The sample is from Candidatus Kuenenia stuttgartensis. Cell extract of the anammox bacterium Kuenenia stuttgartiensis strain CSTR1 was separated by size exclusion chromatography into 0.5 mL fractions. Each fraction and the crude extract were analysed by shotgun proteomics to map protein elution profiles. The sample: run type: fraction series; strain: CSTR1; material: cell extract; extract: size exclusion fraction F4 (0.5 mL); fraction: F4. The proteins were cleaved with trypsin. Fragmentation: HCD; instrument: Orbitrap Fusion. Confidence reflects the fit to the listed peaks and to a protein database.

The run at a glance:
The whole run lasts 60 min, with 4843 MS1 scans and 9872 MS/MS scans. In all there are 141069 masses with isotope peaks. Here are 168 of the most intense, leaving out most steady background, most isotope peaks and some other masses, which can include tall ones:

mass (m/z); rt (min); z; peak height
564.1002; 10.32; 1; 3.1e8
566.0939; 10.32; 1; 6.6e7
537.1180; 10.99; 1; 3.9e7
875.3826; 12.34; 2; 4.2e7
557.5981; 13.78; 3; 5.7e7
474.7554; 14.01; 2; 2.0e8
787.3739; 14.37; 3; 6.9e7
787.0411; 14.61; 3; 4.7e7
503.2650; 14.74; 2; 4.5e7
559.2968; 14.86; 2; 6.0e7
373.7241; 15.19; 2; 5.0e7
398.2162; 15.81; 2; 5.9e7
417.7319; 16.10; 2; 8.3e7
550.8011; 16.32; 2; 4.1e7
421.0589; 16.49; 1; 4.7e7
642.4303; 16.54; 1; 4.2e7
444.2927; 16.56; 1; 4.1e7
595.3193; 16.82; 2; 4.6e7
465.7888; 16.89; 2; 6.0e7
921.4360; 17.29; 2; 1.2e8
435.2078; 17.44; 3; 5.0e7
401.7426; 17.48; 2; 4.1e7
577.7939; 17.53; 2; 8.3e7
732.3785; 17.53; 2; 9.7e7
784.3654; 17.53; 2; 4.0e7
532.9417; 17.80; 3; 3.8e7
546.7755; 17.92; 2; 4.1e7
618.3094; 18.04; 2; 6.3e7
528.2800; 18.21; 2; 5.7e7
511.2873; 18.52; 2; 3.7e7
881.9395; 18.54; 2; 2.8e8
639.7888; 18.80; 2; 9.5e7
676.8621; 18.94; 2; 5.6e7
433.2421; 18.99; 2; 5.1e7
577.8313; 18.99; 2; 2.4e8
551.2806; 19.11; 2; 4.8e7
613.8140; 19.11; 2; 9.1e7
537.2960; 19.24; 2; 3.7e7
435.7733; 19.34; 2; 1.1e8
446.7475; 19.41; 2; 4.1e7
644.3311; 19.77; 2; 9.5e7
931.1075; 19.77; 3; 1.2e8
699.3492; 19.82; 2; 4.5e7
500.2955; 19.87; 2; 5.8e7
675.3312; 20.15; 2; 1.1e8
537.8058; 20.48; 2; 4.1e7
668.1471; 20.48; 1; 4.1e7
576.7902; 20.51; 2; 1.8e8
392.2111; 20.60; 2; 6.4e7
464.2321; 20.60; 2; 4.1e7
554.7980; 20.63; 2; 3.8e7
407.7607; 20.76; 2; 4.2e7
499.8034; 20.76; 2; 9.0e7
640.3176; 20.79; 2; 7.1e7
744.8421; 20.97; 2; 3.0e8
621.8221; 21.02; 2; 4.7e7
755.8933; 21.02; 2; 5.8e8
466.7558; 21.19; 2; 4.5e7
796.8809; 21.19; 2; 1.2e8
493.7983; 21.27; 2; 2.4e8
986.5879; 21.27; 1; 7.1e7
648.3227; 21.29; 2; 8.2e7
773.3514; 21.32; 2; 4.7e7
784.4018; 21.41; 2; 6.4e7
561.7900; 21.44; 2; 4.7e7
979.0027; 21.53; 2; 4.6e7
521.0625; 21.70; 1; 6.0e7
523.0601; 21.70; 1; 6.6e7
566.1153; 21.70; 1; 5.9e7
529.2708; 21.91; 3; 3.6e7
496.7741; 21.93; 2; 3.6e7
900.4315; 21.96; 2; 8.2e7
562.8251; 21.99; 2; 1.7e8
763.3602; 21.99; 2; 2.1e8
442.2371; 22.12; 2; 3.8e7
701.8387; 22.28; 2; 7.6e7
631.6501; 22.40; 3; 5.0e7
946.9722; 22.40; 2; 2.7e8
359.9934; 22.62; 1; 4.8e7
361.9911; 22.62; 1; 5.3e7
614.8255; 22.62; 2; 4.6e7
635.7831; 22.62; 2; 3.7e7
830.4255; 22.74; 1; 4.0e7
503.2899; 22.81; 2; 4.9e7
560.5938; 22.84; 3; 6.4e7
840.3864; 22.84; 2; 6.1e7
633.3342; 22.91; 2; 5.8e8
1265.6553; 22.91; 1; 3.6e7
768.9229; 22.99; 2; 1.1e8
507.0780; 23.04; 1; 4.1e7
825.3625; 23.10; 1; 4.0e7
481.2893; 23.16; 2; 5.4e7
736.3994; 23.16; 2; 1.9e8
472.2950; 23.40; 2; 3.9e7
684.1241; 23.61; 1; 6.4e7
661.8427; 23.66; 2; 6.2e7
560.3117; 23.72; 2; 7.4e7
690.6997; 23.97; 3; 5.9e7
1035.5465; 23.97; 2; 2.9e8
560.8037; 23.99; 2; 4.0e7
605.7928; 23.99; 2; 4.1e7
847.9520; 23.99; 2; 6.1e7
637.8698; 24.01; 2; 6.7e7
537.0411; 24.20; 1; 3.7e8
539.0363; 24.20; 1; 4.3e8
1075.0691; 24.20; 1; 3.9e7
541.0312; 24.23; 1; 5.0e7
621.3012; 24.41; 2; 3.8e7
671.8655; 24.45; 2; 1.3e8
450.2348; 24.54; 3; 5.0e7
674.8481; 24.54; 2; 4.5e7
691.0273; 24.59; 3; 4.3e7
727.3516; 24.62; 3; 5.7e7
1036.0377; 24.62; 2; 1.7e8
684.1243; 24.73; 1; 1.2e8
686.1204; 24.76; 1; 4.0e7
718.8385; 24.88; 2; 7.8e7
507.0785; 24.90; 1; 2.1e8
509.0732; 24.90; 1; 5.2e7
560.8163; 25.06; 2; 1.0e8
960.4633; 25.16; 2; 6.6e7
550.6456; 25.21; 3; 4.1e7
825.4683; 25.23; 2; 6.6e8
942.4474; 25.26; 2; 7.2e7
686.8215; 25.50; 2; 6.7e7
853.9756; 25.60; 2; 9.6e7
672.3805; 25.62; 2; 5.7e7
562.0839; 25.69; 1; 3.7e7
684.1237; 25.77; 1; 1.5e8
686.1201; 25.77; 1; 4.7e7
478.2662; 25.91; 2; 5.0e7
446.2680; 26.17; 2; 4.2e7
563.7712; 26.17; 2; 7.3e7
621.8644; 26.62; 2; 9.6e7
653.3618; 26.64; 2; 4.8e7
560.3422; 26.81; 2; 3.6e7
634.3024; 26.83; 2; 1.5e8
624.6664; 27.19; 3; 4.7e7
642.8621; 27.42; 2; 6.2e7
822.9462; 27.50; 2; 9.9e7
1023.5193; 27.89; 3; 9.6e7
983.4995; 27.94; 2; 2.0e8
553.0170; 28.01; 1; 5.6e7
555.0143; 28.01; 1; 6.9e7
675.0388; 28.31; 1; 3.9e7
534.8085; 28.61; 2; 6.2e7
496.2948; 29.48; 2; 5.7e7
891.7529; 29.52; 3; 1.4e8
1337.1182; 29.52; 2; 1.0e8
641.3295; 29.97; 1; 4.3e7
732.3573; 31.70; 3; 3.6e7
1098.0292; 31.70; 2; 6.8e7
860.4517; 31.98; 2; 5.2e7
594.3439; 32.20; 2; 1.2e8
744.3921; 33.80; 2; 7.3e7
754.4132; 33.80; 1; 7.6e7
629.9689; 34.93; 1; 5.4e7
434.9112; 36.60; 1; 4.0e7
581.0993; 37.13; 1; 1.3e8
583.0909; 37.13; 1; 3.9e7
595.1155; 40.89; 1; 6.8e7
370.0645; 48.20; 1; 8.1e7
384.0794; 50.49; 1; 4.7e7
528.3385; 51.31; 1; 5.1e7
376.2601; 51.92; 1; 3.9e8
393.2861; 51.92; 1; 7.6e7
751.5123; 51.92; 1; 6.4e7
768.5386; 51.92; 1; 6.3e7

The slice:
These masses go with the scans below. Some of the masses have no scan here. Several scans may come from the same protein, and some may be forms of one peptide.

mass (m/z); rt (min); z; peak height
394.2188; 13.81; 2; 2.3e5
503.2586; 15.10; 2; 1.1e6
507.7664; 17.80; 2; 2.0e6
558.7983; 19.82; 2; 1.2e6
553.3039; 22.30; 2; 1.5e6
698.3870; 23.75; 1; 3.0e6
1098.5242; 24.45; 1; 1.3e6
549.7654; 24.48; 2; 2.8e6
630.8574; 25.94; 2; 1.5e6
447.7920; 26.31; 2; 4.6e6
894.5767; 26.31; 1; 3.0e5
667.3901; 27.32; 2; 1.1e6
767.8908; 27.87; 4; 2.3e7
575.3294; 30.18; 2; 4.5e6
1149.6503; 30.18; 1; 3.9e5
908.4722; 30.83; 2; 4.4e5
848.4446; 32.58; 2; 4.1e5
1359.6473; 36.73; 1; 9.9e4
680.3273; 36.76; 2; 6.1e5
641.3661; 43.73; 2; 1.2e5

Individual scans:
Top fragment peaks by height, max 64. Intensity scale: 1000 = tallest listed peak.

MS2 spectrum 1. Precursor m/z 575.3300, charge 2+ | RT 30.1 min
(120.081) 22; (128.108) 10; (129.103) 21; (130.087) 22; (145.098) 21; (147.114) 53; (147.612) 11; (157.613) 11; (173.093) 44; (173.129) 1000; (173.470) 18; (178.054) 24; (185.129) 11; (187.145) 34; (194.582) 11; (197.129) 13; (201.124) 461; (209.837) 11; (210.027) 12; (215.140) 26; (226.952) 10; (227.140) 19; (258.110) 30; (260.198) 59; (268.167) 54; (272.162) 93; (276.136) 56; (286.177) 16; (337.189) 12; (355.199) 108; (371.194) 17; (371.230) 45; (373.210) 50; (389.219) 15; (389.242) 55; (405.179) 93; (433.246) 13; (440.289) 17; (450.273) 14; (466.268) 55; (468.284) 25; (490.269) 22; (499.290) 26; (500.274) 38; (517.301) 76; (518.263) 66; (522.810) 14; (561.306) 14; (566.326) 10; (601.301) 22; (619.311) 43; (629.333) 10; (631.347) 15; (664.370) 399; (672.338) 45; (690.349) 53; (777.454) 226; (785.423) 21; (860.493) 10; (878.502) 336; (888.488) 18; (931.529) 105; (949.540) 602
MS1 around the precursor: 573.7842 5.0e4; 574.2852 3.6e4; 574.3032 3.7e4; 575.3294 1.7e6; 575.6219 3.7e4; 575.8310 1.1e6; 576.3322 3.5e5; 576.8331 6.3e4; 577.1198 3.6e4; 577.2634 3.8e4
Peak annotations: 147.11 -> y1, 260.20 -> y2, 389.24 -> y3, 517.30 -> y4, 664.37 -> y5, 777.45 -> y6, 878.50 -> y7, 949.54 -> y8, 201.12 -> b2, 272.16 -> b3, 373.21 -> b4, 129.10 -> y1-H2O, 130.09 -> y1-NH3, 371.23 -> y3-H2O, 499.29 -> y4-H2O, 500.27 -> y4-NH3, 860.49 -> y7-H2O, 931.53 -> y8-H2O, 466.27 -> y8-H2O++, 522.81 -> y9-H2O++, 355.20 -> b4-H2O, 468.28 -> b5-H2O, 173.13 -> a2, 566.33 -> prec-H2O++, 145.10 -> int AT-CO, 173.09 -> int AT, 185.13 -> int LA, 187.15 -> int TI-CO, 197.13 -> int TI-H2O, 215.14 -> int TI, 258.11 -> int QE, 268.17 -> int LAT-H2O, 276.14 -> int FQ, 286.18 -> int LAT, 371.19 -> int QEI, 389.22 -> int IFQ, 405.18 -> int FQE, 433.25 -> int ATIF, 490.27 -> int TIFQ, 518.26 -> int IFQE, 120.08 -> immonium F
Interpretation: SLATIFQEIK (0.99)

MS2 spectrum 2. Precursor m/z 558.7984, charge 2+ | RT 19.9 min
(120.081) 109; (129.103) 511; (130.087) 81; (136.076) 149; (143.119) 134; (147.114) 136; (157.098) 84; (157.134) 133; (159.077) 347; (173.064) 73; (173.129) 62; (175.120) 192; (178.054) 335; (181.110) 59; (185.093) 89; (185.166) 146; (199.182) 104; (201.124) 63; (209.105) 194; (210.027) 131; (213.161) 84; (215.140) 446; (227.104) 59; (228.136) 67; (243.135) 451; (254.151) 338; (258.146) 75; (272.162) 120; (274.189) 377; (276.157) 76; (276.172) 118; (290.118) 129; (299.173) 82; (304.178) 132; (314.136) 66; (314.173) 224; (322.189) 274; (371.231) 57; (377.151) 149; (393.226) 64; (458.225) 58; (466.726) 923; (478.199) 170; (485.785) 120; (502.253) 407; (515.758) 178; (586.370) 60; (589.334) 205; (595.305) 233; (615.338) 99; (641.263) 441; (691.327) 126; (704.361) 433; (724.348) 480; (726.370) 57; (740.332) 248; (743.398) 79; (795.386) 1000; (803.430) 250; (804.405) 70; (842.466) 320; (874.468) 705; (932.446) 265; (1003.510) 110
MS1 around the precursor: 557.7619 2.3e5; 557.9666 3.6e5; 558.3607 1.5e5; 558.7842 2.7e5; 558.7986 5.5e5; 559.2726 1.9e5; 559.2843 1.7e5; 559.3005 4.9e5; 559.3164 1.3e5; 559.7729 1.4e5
Peak annotations: 175.12 -> y1, 274.19 -> y2, 589.33 -> y5, 704.36 -> y6, 803.43 -> y7, 874.47 -> y8, 1003.51 -> y9, 243.14 -> b2, 314.17 -> b3, 215.14 -> a2
Interpretation: LEAVDTVDVR (0.99)

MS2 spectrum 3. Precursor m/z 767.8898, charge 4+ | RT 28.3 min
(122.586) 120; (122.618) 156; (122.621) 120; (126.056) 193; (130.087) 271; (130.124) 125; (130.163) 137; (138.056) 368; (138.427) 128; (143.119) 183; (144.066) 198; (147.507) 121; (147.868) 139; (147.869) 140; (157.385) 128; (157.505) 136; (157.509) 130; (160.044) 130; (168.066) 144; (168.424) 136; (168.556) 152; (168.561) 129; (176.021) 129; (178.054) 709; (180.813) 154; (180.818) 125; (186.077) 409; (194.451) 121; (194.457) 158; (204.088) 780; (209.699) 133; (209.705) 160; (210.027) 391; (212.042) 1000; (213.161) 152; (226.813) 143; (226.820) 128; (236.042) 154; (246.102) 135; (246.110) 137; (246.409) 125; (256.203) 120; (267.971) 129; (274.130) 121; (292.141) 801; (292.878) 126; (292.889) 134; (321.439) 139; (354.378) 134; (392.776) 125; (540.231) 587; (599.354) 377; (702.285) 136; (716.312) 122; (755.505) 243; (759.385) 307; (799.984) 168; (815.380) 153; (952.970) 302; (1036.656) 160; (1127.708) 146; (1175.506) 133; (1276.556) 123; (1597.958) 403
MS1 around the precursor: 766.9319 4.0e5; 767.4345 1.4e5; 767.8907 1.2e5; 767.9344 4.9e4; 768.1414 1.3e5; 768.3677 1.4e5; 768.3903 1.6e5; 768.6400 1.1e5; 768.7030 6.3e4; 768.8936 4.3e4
Peak annotations: none made
Interpretation: no reliable match

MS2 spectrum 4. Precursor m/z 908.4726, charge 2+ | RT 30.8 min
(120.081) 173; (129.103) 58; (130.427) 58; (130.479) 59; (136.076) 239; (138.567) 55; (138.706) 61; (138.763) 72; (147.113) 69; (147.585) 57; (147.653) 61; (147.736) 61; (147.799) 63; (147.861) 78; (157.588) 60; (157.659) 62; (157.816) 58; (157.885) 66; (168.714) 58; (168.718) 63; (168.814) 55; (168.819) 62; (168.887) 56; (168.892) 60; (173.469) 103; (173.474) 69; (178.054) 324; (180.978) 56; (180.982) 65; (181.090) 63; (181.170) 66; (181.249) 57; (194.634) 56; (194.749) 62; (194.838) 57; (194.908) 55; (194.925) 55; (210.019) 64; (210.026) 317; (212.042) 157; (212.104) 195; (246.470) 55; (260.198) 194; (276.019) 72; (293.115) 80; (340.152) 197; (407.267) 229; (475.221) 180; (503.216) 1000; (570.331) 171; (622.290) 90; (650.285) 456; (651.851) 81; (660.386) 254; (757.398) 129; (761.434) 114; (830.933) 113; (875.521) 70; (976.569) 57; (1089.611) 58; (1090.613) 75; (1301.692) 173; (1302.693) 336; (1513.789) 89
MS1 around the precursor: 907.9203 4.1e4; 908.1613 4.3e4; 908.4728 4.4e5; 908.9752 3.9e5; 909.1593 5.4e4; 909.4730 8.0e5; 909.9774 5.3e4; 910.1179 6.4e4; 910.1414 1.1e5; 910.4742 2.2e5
Peak annotations: 660.39 -> y6, 761.43 -> y7, 1089.61 -> y10, 1301.69 -> y12, 129.10 -> a2, 120.08 -> immonium F, 1090.61 -> y10 iso1
Interpretation: GVFPNPDNTLTPGLFAR (0.75); or anything else (0.25)

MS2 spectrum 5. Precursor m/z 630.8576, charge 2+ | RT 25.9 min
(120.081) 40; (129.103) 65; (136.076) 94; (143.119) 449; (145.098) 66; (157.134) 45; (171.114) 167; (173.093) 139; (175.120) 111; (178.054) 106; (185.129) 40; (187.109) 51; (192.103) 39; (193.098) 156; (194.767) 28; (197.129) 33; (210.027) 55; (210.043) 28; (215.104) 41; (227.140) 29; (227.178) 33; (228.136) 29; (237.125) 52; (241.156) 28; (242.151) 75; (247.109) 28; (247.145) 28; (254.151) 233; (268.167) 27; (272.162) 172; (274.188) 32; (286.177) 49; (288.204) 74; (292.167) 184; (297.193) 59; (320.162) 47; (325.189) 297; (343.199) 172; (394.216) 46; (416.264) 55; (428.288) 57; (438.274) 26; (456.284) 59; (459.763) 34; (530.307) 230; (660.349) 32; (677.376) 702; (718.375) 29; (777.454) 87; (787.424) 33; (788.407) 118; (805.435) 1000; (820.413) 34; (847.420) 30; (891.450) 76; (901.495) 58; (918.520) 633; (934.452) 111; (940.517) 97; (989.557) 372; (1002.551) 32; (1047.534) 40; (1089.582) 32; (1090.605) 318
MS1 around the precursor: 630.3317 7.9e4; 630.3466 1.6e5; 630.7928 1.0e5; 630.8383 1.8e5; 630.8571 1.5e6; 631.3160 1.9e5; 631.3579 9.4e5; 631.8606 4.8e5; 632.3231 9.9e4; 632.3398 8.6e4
Peak annotations: 175.12 -> y1, 288.20 -> y2, 416.26 -> y3, 530.31 -> y4, 677.38 -> y5, 805.44 -> y6, 918.52 -> y7, 459.76 -> y7++, 989.56 -> y8, 1090.61 -> y9, 171.11 -> b2, 272.16 -> b3, 343.20 -> b4, 456.28 -> b5, 660.35 -> y5-NH3, 788.41 -> y6-NH3, 901.50 -> y7-NH3, 254.15 -> b3-H2O, 325.19 -> b4-H2O, 438.27 -> b5-H2O, 143.12 -> a2, 428.29 -> a5, 145.10 -> int TA-CO, 157.13 -> int AL-CO, 173.09 -> int TA, 185.13 -> int AL, 242.15 -> int LQ, 268.17 -> int ITA-H2O, 286.18 -> int ITA, 120.08 -> immonium F
Interpretation: GITALQFNQLR (0.99)

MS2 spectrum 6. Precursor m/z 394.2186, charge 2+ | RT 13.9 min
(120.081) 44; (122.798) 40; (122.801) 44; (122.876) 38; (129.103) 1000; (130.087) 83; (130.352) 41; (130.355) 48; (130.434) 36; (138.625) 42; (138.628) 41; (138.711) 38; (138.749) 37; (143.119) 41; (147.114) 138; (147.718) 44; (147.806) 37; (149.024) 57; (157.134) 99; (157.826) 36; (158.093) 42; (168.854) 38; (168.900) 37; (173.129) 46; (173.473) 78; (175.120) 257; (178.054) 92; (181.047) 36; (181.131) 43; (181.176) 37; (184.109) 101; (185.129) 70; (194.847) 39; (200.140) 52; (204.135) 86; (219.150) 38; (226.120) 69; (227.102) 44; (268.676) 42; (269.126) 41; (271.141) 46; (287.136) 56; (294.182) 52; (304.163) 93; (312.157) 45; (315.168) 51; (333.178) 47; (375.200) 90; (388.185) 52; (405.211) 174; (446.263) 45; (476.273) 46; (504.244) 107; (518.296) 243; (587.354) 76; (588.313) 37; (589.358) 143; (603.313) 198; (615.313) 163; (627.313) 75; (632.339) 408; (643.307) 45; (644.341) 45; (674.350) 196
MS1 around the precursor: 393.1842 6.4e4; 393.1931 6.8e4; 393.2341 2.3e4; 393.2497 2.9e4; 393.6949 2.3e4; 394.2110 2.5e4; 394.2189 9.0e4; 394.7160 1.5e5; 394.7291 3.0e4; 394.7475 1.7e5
Peak annotations: 175.12 -> y1, 304.16 -> y2, 375.20 -> y3, 504.24 -> y4, 603.31 -> y5, 674.35 -> y6, 185.13 -> b2, 158.09 -> y1-NH3, 287.14 -> y2-NH3, 157.13 -> a2
Interpretation: IAVEAER (0.98)

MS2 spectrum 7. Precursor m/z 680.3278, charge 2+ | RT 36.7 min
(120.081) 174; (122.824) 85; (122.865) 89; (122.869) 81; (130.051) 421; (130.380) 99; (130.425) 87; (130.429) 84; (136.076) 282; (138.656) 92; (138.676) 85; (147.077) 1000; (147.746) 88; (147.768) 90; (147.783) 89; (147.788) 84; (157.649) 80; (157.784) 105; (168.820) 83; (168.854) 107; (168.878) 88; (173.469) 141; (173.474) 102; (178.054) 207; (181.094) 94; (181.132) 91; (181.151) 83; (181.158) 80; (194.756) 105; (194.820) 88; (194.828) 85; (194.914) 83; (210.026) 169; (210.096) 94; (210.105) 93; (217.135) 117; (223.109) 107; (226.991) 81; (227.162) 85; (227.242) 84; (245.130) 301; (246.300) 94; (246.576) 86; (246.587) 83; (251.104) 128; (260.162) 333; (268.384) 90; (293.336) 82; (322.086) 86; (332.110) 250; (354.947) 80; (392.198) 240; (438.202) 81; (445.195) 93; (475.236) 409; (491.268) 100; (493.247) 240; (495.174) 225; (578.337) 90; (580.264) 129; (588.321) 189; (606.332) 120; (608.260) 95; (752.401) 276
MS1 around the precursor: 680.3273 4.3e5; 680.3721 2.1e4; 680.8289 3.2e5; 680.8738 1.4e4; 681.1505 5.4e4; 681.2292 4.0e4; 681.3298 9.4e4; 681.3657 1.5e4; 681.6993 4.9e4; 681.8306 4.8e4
Peak annotations: 147.08 -> y1, 260.16 -> y2, 752.40 -> y6, 251.10 -> b2, 495.17 -> b4, 608.26 -> b5, 130.05 -> y1-NH3, 223.11 -> a2, 580.26 -> a5, 332.11 -> int SED, 392.20 -> int PFF, 445.20 -> int SEDL, 493.25 -> int PFFT, 606.33 -> int PFFTL, 120.08 -> immonium F, 136.08 -> immonium Y
Interpretation: YSEDLPFFTLQ (0.99)

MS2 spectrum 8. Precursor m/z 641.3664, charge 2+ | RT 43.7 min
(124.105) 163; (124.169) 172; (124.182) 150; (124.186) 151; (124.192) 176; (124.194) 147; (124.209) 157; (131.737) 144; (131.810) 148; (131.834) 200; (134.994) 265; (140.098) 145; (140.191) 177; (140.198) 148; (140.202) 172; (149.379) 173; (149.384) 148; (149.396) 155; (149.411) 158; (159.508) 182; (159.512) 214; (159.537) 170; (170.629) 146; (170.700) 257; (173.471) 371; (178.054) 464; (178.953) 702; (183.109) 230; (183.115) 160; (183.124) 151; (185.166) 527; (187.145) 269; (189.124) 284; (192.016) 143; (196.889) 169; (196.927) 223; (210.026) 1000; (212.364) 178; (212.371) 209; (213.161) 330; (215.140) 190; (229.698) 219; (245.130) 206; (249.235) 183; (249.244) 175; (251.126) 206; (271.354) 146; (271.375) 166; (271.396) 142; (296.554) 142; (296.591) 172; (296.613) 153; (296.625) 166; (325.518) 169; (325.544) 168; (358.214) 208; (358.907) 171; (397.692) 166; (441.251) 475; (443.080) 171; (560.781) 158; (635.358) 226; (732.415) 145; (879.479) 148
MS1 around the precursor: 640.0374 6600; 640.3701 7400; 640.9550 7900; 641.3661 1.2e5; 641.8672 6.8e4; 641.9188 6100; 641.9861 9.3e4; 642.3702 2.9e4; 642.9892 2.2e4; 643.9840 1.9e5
Peak annotations: 189.12 -> y2, 213.16 -> b2, 635.36 -> b6, 732.42 -> b7, 879.48 -> b8, 185.17 -> a2
Interpretation: IVAFGFPFLTLG (0.65); or anything else (0.35)

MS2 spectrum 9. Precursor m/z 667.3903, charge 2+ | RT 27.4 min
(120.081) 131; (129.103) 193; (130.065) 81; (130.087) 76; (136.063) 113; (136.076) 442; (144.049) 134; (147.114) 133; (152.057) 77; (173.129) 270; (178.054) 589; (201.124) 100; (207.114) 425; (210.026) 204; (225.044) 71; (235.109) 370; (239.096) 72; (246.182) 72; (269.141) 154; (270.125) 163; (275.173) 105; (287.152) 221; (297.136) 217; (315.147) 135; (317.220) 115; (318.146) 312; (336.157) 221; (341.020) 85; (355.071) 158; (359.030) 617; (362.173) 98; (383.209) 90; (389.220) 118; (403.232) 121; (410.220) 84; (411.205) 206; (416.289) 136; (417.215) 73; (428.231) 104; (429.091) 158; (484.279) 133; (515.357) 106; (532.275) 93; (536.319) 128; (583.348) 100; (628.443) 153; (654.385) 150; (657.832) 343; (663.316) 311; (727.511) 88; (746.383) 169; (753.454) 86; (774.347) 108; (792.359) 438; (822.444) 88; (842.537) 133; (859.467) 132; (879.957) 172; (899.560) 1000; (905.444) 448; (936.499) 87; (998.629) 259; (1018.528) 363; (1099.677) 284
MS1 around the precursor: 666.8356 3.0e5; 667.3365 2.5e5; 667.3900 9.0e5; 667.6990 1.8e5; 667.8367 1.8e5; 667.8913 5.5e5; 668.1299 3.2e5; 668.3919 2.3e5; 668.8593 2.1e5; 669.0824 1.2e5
Peak annotations: 147.11 -> y1, 246.18 -> y2, 317.22 -> y3, 416.29 -> y4, 515.36 -> y5, 628.44 -> y6, 727.51 -> y7, 842.54 -> y8, 899.56 -> y9, 998.63 -> y10, 1099.68 -> y11, 235.11 -> b2, 336.16 -> b3, 129.10 -> y1-H2O, 130.09 -> y1-NH3, 318.15 -> b3-H2O, 417.22 -> b4-H2O, 207.11 -> a2, 136.08 -> immonium Y
Interpretation: YATVGDVIVVAVK (0.99)

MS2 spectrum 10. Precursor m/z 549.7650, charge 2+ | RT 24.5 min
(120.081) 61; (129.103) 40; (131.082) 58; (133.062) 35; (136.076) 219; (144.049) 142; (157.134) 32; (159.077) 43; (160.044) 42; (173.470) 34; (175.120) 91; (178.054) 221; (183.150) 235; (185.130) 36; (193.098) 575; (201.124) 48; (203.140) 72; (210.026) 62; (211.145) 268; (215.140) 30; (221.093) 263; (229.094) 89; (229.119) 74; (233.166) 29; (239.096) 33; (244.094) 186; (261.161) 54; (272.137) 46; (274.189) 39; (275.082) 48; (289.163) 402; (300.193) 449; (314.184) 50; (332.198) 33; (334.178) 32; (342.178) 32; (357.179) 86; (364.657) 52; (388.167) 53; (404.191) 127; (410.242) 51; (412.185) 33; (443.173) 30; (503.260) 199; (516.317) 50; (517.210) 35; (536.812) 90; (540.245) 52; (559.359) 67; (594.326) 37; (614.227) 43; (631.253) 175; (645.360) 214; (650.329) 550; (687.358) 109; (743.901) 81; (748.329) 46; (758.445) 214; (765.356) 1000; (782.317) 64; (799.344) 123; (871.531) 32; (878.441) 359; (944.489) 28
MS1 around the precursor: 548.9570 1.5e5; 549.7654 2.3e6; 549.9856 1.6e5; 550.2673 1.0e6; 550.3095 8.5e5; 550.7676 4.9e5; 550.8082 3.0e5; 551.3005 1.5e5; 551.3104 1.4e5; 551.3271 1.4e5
Peak annotations: 175.12 -> y1, 289.16 -> y2, 404.19 -> y3, 503.26 -> y4, 650.33 -> y5, 765.36 -> y6, 878.44 -> y7, 221.09 -> b2, 334.18 -> b3, 272.14 -> y2-NH3, 748.33 -> y6-NH3, 193.10 -> a2, 201.12 -> int ID-CO, 229.12 -> int ID, 120.08 -> immonium F, 136.08 -> immonium Y
Interpretation: GYIDFVDNR (0.99)
Another precursor seems to contribute: GGNLIELEVR [z=2] - 229.09 -> b3, 274.19 -> y2, 342.18 -> b4, 516.32 -> y4, 645.36 -> y5, 758.45 -> y6, 871.53 -> y7

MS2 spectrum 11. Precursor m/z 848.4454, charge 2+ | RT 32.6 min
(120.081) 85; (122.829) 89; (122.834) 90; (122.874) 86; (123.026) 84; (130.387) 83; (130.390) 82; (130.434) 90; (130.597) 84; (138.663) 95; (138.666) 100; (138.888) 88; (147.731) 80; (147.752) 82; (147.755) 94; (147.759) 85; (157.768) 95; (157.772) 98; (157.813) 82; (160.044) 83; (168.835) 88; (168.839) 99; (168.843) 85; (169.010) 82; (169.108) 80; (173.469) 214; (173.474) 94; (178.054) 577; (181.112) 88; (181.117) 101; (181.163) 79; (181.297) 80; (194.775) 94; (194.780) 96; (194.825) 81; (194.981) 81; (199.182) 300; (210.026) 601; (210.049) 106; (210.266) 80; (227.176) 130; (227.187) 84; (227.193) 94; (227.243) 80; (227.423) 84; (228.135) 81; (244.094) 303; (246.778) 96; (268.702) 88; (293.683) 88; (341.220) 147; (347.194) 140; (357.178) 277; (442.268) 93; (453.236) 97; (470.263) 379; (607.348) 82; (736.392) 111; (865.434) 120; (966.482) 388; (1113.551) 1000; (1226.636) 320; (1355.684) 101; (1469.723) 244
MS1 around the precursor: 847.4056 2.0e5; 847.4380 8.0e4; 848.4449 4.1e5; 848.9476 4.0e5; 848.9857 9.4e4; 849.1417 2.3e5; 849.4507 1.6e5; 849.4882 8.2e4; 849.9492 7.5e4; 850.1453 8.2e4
Peak annotations: 347.19 -> y3, 607.35 -> y5, 736.39 -> y6, 865.43 -> y7, 966.48 -> y8, 1113.55 -> y9, 1226.64 -> y10, 1355.68 -> y11, 1469.72 -> y12, 227.18 -> b2, 341.22 -> b3, 470.26 -> b4, 442.27 -> y4-H2O, 453.24 -> b4-NH3, 199.18 -> a2, 357.18 -> int LNE, 120.08 -> immonium F
Interpretation: ILNEIFTEEFLAEK (0.99)

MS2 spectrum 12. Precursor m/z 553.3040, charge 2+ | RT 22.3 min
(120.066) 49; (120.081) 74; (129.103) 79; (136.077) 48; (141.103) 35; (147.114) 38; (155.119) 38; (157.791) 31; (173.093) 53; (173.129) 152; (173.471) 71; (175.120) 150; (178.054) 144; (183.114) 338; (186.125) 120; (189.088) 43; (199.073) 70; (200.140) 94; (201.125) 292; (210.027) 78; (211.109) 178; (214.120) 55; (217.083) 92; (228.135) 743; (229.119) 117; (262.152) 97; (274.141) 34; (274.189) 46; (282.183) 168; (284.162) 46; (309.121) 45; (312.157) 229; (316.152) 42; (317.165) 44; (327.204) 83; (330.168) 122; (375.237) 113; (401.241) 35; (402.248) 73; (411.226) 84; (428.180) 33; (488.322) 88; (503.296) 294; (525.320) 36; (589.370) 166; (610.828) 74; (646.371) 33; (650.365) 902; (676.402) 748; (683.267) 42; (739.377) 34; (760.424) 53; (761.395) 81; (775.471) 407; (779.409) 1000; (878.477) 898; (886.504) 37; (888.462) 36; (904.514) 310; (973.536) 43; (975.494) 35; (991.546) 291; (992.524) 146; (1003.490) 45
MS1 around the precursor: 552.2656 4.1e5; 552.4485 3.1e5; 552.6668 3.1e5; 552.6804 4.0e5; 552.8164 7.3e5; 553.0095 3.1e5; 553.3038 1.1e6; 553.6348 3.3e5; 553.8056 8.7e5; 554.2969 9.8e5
Peak annotations: 175.12 -> y1, 274.19 -> y2, 402.25 -> y3, 503.30 -> y4, 650.37 -> y5, 779.41 -> y6, 878.48 -> y7, 992.52 -> y8, 228.14 -> b2, 327.20 -> b3, 761.40 -> y6-H2O, 975.49 -> y8-NH3, 211.11 -> b2-NH3, 200.14 -> a2, 186.13 -> int NV-CO, 201.13 -> int VE-CO, 214.12 -> int NV, 229.12 -> int VE, 120.08 -> immonium F
Interpretation: LNVEFTQVR (0.99)

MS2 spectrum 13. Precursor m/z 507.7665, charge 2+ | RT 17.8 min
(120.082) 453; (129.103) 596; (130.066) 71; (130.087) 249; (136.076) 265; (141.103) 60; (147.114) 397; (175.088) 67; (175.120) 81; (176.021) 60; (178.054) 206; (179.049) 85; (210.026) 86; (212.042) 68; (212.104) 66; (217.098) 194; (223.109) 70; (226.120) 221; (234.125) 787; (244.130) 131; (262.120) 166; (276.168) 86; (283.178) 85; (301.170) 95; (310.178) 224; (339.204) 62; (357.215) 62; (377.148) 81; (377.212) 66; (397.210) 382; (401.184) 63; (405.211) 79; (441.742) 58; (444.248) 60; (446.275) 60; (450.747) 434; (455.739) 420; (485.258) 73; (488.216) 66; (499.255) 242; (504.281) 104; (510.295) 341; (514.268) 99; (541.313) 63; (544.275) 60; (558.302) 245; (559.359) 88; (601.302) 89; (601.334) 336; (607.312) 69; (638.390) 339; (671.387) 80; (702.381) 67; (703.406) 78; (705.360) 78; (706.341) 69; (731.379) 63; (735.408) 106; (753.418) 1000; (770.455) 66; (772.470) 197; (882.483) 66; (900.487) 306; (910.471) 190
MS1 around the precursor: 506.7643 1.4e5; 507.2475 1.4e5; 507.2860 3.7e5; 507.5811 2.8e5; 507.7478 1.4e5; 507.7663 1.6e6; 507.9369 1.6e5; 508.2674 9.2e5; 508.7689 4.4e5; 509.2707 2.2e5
Peak annotations: 147.11 -> y1, 310.18 -> y2, 397.21 -> y3, 510.30 -> y4, 638.39 -> y5, 753.42 -> y6, 377.21 -> y6++, 900.49 -> y7, 450.75 -> y7++, 262.12 -> b2, 377.15 -> b3, 705.36 -> b6, 129.10 -> y1-H2O, 130.09 -> y1-NH3, 735.41 -> y6-H2O, 882.48 -> y7-H2O, 441.74 -> y7-H2O++, 488.22 -> b4-NH3, 601.30 -> b5-NH3, 234.13 -> a2, 499.26 -> prec-NH3++, 244.13 -> int DK, 357.22 -> int DKL, 444.25 -> int DKLS, 120.08 -> immonium F, 136.08 -> immonium Y
Interpretation: NFDKLSYK (0.99)
Another precursor seems to contribute: YEKGEVITPVETR [z=3] - 175.12 -> y1, 276.17 -> y2, 405.21 -> y3, 504.28 -> y4, 601.33 -> y5, 702.38 -> y6, 706.34 -> b6

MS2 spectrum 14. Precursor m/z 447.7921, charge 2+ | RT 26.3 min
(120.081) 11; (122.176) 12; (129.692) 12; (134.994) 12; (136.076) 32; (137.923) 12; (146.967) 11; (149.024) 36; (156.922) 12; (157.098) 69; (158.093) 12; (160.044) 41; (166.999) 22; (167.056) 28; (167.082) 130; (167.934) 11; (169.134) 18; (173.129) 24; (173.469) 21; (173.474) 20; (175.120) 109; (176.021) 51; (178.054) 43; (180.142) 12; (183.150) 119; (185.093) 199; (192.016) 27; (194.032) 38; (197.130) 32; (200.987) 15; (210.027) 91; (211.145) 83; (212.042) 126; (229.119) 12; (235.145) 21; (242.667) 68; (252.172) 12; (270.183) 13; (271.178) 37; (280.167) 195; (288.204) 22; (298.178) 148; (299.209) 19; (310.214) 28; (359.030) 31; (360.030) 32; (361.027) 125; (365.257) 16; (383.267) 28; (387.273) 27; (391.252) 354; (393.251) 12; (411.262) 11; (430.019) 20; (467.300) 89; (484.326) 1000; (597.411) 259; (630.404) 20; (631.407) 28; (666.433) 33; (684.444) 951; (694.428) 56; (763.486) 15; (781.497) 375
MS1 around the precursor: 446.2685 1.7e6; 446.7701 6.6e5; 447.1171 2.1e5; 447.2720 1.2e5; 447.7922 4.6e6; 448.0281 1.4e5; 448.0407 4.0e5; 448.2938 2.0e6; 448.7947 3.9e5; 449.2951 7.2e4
Peak annotations: 175.12 -> y1, 288.20 -> y2, 387.27 -> y3, 484.33 -> y4, 242.67 -> y4++, 597.41 -> y5, 299.21 -> y5++, 684.44 -> y6, 781.50 -> y7, 391.25 -> y7++, 211.15 -> b2, 298.18 -> b3, 411.26 -> b4, 158.09 -> y1-NH3, 271.18 -> y2-NH3, 467.30 -> y4-NH3, 666.43 -> y6-H2O, 763.49 -> y7-H2O, 280.17 -> b3-H2O, 393.25 -> b4-H2O, 183.15 -> a2, 270.18 -> a3, 383.27 -> a4, 157.10 -> int PS-CO, 167.08 -> int PS-H2O, 169.13 -> int PV-CO, 185.09 -> int PS, 197.13 -> int PV, 310.21 -> int LPV
Interpretation: LPSLPVLR (0.99)

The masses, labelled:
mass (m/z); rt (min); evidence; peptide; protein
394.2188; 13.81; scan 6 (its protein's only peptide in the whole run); IAVEAER; HemC (rests on one peptide)
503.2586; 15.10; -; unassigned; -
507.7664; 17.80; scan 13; NFDKLSYK; ccsA
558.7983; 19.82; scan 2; LEAVDTVDVR; MexE
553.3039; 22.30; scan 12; LNVEFTQVR; MexE
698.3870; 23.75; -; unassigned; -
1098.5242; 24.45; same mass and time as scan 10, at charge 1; GYIDFVDNR; MexE
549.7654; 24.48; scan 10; GYIDFVDNR; MexE
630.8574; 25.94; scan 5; GITALQFNQLR; rplJ
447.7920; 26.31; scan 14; LPSLPVLR; rplJ
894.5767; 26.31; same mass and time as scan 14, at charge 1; LPSLPVLR; rplJ
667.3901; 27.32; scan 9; YATVGDVIVVAVK; rplN
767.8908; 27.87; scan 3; unassigned; -
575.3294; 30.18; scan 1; SLATIFQEIK; rplJ
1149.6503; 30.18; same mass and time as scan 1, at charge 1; SLATIFQEIK; rplJ
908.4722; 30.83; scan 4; GVFPNPDNTLTPGLFAR (uncertain); MexE, if the peptide is right
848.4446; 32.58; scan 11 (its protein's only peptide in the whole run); ILNEIFTEEFLAEK; Type I phosphodiesterase / nucleotide pyrophosphatase (Q1PUQ8) (rests on one peptide)
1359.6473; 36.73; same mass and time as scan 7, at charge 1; YSEDLPFFTLQ; rplJ
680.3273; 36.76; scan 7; YSEDLPFFTLQ; rplJ
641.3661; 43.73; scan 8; IVAFGFPFLTLG (uncertain); ccsA, if the peptide is right

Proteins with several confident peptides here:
- Scans 1, 5, 7 and 14: 4 peptides of Large ribosomal subunit protein uL10 (rplJ, Q1Q130, Kuenenia stuttgartiensis). These scans cover residues 30-40, 97-107, 127-134 and 158-167 of its 175 residues.
- Scans 2, 10 and 12: 3 peptides of RND multidrug efflux membrane fusion protein MexE-like protein (MexE, Q1PZQ8, Kuenenia stuttgartiensis). These scans cover residues 67-76, 176-184 and 267-275 of its 400 residues. Scan 4 may belong here too.